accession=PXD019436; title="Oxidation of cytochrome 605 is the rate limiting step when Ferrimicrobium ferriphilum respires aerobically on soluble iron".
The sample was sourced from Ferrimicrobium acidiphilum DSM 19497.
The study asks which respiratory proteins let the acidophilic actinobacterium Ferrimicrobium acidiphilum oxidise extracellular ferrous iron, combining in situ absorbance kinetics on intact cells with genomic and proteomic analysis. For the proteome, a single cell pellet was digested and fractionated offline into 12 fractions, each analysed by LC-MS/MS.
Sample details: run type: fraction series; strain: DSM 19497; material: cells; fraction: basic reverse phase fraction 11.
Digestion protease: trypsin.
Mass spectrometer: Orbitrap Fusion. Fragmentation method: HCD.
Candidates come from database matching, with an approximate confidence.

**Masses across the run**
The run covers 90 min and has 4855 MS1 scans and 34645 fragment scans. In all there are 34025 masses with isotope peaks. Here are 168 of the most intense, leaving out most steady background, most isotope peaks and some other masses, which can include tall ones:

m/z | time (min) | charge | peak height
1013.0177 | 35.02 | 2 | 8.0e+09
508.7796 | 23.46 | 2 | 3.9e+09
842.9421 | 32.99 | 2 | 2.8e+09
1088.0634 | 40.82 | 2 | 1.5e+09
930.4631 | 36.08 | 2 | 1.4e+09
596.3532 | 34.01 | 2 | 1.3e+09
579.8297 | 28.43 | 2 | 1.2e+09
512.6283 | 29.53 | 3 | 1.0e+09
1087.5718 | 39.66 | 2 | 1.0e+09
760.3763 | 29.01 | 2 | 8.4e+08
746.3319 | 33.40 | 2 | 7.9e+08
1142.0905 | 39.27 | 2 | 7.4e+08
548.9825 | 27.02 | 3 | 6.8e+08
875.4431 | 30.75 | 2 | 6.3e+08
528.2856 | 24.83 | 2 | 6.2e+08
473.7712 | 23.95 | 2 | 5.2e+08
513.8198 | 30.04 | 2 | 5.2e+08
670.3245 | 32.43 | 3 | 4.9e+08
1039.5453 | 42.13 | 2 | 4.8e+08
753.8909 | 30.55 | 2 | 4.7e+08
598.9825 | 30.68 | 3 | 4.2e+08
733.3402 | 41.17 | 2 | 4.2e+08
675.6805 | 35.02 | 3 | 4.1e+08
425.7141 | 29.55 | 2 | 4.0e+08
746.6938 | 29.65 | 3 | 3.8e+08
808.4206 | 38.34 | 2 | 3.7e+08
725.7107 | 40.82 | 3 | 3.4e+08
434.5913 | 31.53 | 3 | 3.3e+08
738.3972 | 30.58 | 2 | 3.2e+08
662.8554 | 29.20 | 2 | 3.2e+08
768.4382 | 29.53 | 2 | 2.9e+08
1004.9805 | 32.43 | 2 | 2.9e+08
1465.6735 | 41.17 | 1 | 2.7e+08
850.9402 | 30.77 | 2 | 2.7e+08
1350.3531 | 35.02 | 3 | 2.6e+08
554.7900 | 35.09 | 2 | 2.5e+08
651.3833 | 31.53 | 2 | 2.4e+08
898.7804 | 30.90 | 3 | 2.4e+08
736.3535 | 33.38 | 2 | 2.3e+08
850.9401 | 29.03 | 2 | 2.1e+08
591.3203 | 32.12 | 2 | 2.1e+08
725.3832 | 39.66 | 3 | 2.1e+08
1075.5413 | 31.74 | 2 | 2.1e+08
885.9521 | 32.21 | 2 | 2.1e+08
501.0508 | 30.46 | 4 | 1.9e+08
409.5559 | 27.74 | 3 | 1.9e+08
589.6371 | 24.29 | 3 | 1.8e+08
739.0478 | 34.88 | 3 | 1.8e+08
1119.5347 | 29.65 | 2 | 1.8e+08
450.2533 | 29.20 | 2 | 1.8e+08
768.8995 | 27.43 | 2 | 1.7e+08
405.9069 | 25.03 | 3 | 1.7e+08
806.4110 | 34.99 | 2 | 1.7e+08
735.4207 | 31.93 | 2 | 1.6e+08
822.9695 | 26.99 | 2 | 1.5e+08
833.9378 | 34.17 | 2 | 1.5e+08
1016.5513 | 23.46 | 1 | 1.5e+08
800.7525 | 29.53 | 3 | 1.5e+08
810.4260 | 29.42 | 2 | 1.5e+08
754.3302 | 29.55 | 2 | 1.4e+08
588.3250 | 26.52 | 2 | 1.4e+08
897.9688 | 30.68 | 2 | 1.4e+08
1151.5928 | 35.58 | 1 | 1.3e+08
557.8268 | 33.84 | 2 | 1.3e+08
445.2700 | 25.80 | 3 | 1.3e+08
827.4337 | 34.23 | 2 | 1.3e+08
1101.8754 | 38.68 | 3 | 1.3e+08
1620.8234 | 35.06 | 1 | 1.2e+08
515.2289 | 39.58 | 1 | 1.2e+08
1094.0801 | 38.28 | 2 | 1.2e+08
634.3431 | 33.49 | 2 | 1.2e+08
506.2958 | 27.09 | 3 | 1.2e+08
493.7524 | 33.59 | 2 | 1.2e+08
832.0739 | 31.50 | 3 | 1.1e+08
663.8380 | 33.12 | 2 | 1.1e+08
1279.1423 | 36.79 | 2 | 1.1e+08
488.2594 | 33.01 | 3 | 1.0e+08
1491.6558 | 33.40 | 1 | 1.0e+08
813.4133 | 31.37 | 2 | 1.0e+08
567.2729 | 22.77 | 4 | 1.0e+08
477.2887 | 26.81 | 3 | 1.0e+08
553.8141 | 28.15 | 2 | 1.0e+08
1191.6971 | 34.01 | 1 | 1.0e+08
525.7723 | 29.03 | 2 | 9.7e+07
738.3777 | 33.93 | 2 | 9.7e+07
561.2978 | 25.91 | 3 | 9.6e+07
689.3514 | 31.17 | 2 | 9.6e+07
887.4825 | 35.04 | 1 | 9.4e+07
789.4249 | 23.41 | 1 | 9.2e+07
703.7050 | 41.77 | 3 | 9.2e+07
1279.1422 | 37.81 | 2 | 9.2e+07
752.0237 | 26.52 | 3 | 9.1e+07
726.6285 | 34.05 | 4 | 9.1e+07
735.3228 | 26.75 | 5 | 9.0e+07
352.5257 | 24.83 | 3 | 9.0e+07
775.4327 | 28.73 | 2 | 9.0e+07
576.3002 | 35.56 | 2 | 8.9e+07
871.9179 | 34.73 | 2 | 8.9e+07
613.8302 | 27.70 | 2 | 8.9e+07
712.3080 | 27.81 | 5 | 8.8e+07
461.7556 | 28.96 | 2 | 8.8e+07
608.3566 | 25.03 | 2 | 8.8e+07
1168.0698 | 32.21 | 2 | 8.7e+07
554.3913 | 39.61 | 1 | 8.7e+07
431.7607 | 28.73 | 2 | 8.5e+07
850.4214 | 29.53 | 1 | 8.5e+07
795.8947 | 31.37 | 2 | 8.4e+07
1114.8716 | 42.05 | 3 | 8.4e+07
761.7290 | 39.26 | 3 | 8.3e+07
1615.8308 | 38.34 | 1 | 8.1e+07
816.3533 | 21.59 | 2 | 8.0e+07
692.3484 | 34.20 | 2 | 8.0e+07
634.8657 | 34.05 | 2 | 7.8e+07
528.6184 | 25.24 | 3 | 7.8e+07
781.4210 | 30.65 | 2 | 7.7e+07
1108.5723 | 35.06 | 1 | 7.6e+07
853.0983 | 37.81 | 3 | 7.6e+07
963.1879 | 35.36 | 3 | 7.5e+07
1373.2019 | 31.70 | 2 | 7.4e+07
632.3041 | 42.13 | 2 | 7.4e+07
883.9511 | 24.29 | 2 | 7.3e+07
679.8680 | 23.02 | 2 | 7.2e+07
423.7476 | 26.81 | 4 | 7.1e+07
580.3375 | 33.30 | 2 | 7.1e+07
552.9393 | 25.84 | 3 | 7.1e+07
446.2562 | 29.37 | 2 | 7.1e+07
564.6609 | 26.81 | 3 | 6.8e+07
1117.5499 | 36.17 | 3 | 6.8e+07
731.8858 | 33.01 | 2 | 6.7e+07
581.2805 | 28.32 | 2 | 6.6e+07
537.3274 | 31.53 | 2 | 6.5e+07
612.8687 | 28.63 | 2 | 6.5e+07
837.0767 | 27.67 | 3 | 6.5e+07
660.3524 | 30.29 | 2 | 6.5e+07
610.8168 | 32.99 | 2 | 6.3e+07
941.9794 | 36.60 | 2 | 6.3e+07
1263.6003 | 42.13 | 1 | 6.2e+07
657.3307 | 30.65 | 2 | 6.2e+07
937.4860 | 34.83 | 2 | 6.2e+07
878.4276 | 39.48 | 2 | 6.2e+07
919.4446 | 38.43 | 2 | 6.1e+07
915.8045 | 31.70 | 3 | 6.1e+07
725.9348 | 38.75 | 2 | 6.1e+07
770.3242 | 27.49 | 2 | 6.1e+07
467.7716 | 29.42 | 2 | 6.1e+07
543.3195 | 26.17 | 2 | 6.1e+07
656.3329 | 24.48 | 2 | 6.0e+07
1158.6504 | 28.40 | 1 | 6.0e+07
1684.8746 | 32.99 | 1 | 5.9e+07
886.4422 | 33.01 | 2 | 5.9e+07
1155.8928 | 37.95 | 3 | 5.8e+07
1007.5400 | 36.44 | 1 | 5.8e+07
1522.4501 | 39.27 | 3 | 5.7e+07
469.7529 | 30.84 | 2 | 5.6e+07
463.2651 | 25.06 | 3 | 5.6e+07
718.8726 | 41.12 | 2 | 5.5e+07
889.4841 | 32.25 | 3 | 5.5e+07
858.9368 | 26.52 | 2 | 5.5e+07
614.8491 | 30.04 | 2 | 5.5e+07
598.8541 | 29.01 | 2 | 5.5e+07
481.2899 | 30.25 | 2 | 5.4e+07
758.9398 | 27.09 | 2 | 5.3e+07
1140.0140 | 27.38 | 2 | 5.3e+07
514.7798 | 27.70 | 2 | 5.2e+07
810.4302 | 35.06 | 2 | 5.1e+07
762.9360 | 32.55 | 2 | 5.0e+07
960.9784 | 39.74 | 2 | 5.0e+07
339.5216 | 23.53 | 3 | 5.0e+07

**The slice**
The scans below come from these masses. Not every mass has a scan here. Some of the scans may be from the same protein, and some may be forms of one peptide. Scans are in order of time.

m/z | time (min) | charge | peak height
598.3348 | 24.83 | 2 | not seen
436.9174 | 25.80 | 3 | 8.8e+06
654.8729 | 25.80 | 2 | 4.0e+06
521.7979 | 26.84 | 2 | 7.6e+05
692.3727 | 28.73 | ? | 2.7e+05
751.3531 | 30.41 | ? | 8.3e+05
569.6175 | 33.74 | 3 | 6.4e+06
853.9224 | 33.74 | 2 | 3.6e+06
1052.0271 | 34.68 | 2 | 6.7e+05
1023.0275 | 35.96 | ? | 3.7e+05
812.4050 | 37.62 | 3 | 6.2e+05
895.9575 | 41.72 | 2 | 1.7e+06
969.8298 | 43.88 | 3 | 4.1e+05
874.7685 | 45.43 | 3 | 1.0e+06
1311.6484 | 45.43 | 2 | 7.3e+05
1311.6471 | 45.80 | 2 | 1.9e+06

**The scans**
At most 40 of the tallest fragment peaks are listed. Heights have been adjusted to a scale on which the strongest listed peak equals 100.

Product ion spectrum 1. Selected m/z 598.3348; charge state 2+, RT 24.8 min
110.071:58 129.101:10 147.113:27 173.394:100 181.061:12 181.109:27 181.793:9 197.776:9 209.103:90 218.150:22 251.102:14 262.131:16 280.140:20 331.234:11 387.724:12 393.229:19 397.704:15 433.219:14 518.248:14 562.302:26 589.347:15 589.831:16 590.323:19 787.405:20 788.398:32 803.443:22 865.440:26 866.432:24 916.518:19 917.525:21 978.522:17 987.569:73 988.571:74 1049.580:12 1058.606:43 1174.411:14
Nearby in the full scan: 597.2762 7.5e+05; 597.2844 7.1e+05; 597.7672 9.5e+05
Annotation: y1 +K 147.11, y2 +A 218.15, y3 +L 331.23, y5 +C(+57.02)A 562.30, y7 +QI 803.44, y8 +L 916.52, y9 +A 987.57, y10 +A 1058.61, b2 +HA 209.10, b3 +A 280.14, b4 +L 393.23, b7^2 +QIC(+57.02) 397.70, b8 +A 865.44, b8^2 433.22, b9 +L 978.52, y1-H2O 129.10, b3-H2O 262.13, a2 181.11, parent-NH3^2 589.83, immonium H 110.07, y8+i 917.53, y9+i 988.57
Peptide: HAALQIC(+57.02)ALAK (0.99)

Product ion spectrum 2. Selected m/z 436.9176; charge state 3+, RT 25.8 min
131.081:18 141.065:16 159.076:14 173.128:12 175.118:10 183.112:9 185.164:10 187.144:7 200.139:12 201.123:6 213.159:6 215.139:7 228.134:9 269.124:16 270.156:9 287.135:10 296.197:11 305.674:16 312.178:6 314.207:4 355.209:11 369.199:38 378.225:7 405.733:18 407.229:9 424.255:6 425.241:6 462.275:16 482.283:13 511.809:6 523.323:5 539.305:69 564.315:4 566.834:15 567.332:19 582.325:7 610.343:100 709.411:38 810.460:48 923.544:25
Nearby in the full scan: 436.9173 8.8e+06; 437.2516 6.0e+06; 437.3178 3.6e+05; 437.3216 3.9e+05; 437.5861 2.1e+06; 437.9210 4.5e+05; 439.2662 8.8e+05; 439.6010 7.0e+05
Annotation: y1 +R 175.12, y2 +H 312.18, y3 +G 369.20, y4 +L 482.28, y5 +G 539.31, y5^2 270.16, y6 +A 610.34, y6^2 305.67, y7 +V 709.41, y7^2 355.21, y8 +T 810.46, y8^2 405.73, y9 +L 923.54, y9^2 462.28, y10^2 +V 511.81, b2 +GT 159.08, b3 +Q 287.14, y11-H2O^2 566.83, b2-H2O 141.07, b3-H2O 269.12, b6-H2O 582.33, a2 131.08, int TV-CO 173.13, int TV-H2O 183.11, int VL-CO 185.16, int LT-CO 187.14, int QV-CO 200.14, int TV 201.12, int VL 213.16, int LT 215.14, int QV 228.13, int VLT-H2O 296.20, int VLT 314.21, y11-H2O^2+i 567.33
Peptide: GTQVLTVAGLGHR (0.99)

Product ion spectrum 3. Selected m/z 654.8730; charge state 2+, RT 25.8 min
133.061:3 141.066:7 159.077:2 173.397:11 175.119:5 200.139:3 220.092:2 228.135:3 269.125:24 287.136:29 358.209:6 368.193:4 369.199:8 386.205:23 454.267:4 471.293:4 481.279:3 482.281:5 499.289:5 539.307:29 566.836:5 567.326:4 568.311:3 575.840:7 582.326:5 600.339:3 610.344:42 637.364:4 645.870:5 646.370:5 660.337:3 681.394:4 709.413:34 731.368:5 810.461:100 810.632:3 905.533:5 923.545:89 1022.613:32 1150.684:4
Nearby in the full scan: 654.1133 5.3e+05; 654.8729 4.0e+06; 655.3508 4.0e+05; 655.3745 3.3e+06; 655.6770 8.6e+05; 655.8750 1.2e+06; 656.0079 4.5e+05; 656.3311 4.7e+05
The same neutral mass as scan 2, at another charge and at about the same time. The peaks in common include that scan's y1, y3, y4, y5, y6, y7, y8 and y9.
Annotation: y1 +R 175.12, y3 +GH 369.20, y4 +L 482.28, y5 +G 539.31, y6 +A 610.34, y7 +V 709.41, y8 +T 810.46, y9 +L 923.55, y10 +V 1022.61, y11^2 +Q 575.84, b2 +GT 159.08, b3 +Q 287.14, b4 +V 386.21, b5 +L 499.29, b6 +T 600.34, y9-H2O 905.53, y11-H2O^2 566.84, y11-NH3^2 567.33, b2-H2O 141.07, b3-H2O 269.13, b4-H2O 368.19, b5-H2O 481.28, b6-H2O 582.33, b7-H2O 681.39, a4 358.21, a5 471.29, parent-H2O^2 645.87, int QV-CO 200.14, int QV 228.14, parent-H2O^2+i 646.37
Peptide: GTQVLTVAGLGHR (0.99)

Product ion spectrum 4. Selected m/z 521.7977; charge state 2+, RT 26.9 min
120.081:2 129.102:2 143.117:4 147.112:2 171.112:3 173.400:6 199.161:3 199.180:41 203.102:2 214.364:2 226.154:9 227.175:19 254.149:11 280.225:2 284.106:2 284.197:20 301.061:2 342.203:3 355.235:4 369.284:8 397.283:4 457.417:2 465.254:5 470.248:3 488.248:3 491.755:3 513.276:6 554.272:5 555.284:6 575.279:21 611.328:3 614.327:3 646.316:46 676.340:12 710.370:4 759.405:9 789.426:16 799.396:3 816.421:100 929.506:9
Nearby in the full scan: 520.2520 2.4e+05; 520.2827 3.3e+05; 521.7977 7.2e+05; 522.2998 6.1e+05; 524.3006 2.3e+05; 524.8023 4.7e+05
Annotation: no assignments
Peptide: no peptide assigned

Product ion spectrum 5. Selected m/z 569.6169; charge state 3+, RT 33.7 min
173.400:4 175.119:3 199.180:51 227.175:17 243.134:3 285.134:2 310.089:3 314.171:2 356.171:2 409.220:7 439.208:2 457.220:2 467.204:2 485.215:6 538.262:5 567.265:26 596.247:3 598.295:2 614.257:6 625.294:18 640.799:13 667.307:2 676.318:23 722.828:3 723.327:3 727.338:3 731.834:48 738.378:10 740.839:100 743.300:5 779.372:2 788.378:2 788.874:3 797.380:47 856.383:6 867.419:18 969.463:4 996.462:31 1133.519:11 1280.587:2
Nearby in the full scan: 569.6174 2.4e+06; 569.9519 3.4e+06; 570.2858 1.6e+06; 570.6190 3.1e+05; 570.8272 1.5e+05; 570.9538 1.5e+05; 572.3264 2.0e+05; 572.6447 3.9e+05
Annotation: y1 +R 175.12, y3 +YA 409.22, y4 +E 538.26, y5 +S 625.29, y6 +L 738.38, y7 +E 867.42, y8 +E 996.46, y9 +H 1133.52, y9^2 567.27, y10 +F 1280.59, y10^2 640.80, y11^2 +A 676.32, y12^2 +E 740.84, y13^2 +L 797.38, b2 +LL 227.18, b8 969.46, y11-H2O^2 667.31, y12-H2O^2 731.83, y13-H2O^2 788.38, y13-NH3^2 788.87, a2 199.18, int LE 243.13, int FH 285.13, int LEA 314.17, int AFH 356.17, int EAFH 485.22
Peptide: LLEAFHEELSEYAR (0.99)

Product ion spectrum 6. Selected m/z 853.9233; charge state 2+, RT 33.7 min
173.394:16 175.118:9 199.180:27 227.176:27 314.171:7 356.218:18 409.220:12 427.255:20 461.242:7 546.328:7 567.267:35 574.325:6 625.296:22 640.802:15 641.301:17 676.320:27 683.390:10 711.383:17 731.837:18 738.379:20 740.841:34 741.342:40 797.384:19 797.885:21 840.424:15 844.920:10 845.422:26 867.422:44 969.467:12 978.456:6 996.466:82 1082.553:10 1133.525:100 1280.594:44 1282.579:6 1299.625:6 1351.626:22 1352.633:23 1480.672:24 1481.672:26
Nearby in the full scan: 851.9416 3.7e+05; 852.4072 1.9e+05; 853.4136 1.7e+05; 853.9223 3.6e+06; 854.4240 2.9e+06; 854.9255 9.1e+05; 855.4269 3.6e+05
Same neutral mass as scan 5, in a different charge state and at about the same time. The peaks in common include that scan's y8, y9, y9^2, y10, y10^2, y11^2, y12^2 and y13^2.
Annotation: y1 +R 175.12, y3 +YA 409.22, y5 +SE 625.30, y6 +L 738.38, y7 +E 867.42, y8 +E 996.47, y9 +H 1133.53, y9^2 567.27, y10 +F 1280.59, y10^2 640.80, y11 +A 1351.63, y11^2 676.32, y12 +E 1480.67, y12^2 740.84, y13^2 +L 797.38, b2 +LL 227.18, b3 +E 356.22, b4 +A 427.26, b5 +F 574.33, b6 +H 711.38, b7 +E 840.42, b8 +E 969.47, b9 +L 1082.55, y8-H2O 978.46, y12-H2O^2 731.84, a2 199.18, a5 546.33, a6 683.39, parent-H2O^2 844.92, int LEA 314.17, int LEAF 461.24, y10^2+i 641.30, y12^2+i 741.34, y13^2+i 797.89, y11+i 1352.63, y12+i 1481.67
Peptide: LLEAFHEELSEYAR (0.99)

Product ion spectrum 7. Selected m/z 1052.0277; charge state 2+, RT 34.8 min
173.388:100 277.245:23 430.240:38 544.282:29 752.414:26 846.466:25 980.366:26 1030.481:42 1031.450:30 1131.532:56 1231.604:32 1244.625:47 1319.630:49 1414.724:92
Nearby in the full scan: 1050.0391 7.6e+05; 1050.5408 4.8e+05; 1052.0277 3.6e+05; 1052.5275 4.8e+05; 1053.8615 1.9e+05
Annotation: y4 430.24, y5 +N 544.28, y10 1030.48, y11 +T 1131.53, y12 +L 1244.63, y14 +GL 1414.72
Peptide: AFGAENVGLLTGDNSINPSAR (0.90)

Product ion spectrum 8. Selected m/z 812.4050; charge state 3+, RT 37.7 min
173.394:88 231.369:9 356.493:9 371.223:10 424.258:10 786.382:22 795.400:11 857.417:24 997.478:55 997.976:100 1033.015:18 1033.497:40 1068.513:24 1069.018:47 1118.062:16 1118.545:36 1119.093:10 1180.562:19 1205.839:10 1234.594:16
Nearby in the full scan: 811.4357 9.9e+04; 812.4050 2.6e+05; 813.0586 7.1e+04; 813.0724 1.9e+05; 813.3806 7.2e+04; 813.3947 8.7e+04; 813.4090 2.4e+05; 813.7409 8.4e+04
Annotation: y6 786.38, y7 +A 857.42, y18^2 997.48, y20^2 +AA 1068.51, y21^2 +V 1118.06, b5-H2O 424.26, b20-H2O^2 997.98, y20^2+i 1069.02
Peptide: VTVAAPAGHQFGVDDLASFETFR (0.90)

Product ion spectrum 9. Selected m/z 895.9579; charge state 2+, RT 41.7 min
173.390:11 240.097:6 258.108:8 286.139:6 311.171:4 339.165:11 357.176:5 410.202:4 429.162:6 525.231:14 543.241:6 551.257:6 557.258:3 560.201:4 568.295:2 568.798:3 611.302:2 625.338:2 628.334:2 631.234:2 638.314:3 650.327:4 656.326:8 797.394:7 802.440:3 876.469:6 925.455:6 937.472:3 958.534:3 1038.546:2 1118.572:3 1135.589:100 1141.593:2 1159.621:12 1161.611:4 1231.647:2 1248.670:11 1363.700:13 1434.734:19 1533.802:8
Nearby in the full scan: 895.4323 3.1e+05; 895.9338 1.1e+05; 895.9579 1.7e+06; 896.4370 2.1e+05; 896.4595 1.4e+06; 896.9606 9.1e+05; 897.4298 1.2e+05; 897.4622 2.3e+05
Annotation: y4 551.26, y5 +V 650.33, y6 +F 797.39, y7 +Q 925.46, y8 +L 1038.55, y9 +P 1135.59, y9^2 568.30, y10 +I 1248.67, y11 +D 1363.70, y12 +A 1434.73, y13 +V 1533.80, b2 +EQ 258.11, b3 +V 357.18, b5 +AD 543.24, b6 +I 656.33, b10 1141.59, y9-NH3 1118.57, y10-NH3 1231.65, b2-H2O 240.10, b3-H2O 339.17, b4-H2O 410.20, b5-H2O 525.23, b6-H2O 638.31, a6 628.33, int VAD 286.14, y9^2+i 568.80
Peptide: EQVADIPLQFVNFRD (0.99)

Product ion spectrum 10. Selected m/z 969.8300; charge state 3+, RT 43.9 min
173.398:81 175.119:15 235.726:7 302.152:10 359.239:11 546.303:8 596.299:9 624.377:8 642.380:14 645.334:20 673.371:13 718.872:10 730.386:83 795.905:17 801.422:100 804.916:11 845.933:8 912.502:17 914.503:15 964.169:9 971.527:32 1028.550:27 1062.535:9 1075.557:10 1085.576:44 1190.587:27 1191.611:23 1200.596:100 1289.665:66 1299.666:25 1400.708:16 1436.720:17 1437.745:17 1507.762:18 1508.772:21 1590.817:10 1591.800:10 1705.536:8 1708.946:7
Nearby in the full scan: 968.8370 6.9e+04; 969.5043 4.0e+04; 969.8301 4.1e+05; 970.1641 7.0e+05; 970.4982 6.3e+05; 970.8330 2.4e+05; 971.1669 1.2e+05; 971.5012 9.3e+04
Annotation: y1 +R 175.12, y3 +AI 359.24, y6 +QAD 673.37, y7 +G 730.39, y8 +A 801.42, y9 +I 914.50, y10 +G 971.53, y11 +G 1028.55, y12 +G 1085.58, y13 +D 1200.60, y14 +V 1299.67, y15 +T 1400.71, b8 912.50, b9 +Y 1075.56, b10 +D 1190.59, b11 +V 1289.67, b11^2 645.33, b12 +F 1436.72, b12^2 718.87, b13 +A 1507.76, b14^2 +T 804.92, b14-H2O 1590.82, b14-NH3 1591.80, b14-H2O^2 795.91, b15-NH3^2 845.93, b13+i 1508.77
Peptide: KVVELDEVYDVFATVDGGGIAGQADAIR (0.99)

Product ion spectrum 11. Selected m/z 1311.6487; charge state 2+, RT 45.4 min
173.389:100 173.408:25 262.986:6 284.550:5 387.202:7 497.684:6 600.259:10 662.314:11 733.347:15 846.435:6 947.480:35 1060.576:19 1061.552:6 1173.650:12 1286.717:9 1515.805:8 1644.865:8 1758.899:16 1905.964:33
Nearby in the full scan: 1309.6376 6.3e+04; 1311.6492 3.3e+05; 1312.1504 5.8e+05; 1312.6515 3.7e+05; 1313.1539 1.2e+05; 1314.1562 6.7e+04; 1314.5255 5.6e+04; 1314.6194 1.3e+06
Annotation: y3 +PDR 387.20, y6 +SST 662.31, y7 +A 733.35, y8 +L 846.44, y9 +T 947.48, y10 +I 1060.58, y11 +L 1173.65, y12 +L 1286.72, y14 +ND 1515.81, y15 +E 1644.87, y16 +N 1758.90, y17 +F 1905.96, b6-H2O 600.26
Peptide: NTDSSIVFNENDLLITLASSTPDR (0.99)

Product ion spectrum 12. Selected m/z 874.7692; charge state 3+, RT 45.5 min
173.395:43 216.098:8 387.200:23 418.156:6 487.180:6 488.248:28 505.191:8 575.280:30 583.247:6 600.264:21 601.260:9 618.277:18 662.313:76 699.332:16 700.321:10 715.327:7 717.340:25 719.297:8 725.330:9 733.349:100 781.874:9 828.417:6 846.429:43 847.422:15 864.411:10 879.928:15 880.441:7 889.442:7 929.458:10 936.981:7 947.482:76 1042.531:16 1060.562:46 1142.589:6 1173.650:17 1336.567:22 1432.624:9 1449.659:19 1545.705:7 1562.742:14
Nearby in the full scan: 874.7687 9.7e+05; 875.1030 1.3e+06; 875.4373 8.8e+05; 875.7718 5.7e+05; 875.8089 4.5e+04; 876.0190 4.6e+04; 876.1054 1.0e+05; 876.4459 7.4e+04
Same neutral mass as scan 11, in a different charge state and at about the same time. The peaks in common include that scan's y3, y6, y7, y8, y9, y10 and y11.
Annotation: y3 +PDR 387.20, y4 +T 488.25, y5 +S 575.28, y6 +S 662.31, y7 +A 733.35, y8 +L 846.43, y9 +T 947.48, y10 +I 1060.56, y11 +L 1173.65, b2 +NT 216.10, b4 +DS 418.16, b5 +S 505.19, b6 +I 618.28, b7 +V 717.34, b8 +F 864.41, b12 1336.57, b13 +L 1449.66, b14 +L 1562.74, y8-H2O 828.42, b5-H2O 487.18, b6-H2O 600.26, b7-H2O 699.33, b7-NH3 700.32, b13-NH3 1432.62, b14-NH3 1545.71
Peptide: NTDSSIVFNENDLLITLASSTPDR (0.99)

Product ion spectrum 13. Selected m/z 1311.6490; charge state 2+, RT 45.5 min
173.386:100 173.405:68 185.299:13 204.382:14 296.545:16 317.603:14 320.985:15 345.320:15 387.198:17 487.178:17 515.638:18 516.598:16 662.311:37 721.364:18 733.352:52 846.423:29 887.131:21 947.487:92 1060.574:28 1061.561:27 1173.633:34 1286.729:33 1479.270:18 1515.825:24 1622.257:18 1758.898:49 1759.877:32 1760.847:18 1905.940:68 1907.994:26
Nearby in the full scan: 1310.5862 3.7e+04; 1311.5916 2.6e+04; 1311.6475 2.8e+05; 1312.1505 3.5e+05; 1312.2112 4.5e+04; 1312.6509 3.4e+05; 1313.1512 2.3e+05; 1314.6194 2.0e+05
The same precursor as scan 11 and at about the same time. Shared peaks include scan 11's y8, y9, y10, y11, y12, y14, y16 and y17.
Annotation: y3 +PDR 387.20, y6 +SST 662.31, y7 +A 733.35, y8 +L 846.42, y9 +T 947.49, y10 +I 1060.57, y11 +L 1173.63, y12 +L 1286.73, y14 +ND 1515.83, y16 +NE 1758.90, y17 +F 1905.94, b5-H2O 487.18
Peptide: NTDSSIVFNENDLLITLASSTPDR (0.90)

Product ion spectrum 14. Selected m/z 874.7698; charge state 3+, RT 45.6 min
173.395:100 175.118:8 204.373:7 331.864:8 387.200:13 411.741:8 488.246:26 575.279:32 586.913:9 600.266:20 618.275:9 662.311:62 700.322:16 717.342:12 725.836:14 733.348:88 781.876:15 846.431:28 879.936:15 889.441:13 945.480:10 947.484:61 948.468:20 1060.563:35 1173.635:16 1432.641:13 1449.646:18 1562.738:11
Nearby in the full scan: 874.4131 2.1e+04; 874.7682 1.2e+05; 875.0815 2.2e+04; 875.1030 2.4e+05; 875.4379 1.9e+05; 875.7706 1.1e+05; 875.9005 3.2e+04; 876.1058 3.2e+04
The same precursor as scan 12 and at about the same time. Recurring here: that scan's y4, y5, y6, y7, y8, y9, y10 and y11.
Annotation: y1 +R 175.12, y3 +PD 387.20, y4 +T 488.25, y5 +S 575.28, y6 +S 662.31, y7 +A 733.35, y8 +L 846.43, y9 +T 947.48, y10 +I 1060.56, y11 +L 1173.64, y16^2 879.94, b6 618.28, b7 +V 717.34, b13 1449.65, b14 +L 1562.74, b6-H2O 600.27, b7-NH3 700.32, b13-NH3 1432.64
Peptide: NTDSSIVFNENDLLITLASSTPDR (0.99)

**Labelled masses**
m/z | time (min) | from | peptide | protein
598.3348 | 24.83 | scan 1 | HAALQIC(+57.02)ALAK | NADH:ubiquinone reductase (non-electrogenic) (A0A0D8FW41)
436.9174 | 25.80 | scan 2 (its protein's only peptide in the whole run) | GTQVLTVAGLGHR | Coproheme decarboxylase (A0A0D8FWF2) (rests on one peptide)
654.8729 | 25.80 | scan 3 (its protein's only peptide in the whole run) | GTQVLTVAGLGHR | Coproheme decarboxylase (A0A0D8FWF2) (rests on one peptide)
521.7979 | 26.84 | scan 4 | unknown | -
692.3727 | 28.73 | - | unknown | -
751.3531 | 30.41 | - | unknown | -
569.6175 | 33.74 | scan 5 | LLEAFHEELSEYAR | NADH:ubiquinone reductase (non-electrogenic) (A0A0D8FW41)
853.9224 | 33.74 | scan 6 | LLEAFHEELSEYAR | NADH:ubiquinone reductase (non-electrogenic) (A0A0D8FW41)
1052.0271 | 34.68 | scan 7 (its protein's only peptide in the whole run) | AFGAENVGLLTGDNSINPSAR | dbpA1 (rests on one peptide)
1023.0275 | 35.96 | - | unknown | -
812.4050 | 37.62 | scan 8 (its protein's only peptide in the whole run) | VTVAAPAGHQFGVDDLASFETFR | argF (rests on one peptide)
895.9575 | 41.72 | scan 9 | EQVADIPLQFVNFRD | Nucleotide-binding protein FEAC_04310 (A0A0D8FYQ6)
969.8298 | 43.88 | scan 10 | KVVELDEVYDVFATVDGGGIAGQADAIR | rpsI
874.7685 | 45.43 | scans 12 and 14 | NTDSSIVFNENDLLITLASSTPDR | Nucleotide-binding protein FEAC_04310 (A0A0D8FYQ6)
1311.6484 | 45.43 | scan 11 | NTDSSIVFNENDLLITLASSTPDR | Nucleotide-binding protein FEAC_04310 (A0A0D8FYQ6)
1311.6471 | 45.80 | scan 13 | NTDSSIVFNENDLLITLASSTPDR | Nucleotide-binding protein FEAC_04310 (A0A0D8FYQ6)

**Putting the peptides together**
- Scans 1, 5 and 6: 2 peptides of NADH:ubiquinone reductase (non-electrogenic) (FEAC_06080, A0A0D8FW41). These scans cover residues 222-235 and 341-351 of its 431 residues.
- Scans 9, 11, 12, 13 and 14: 2 peptides of Nucleotide-binding protein FEAC_04310 (FEAC_04310, A0A0D8FYQ6). These scans cover residues 34-57 and 150-164 of its 164 residues.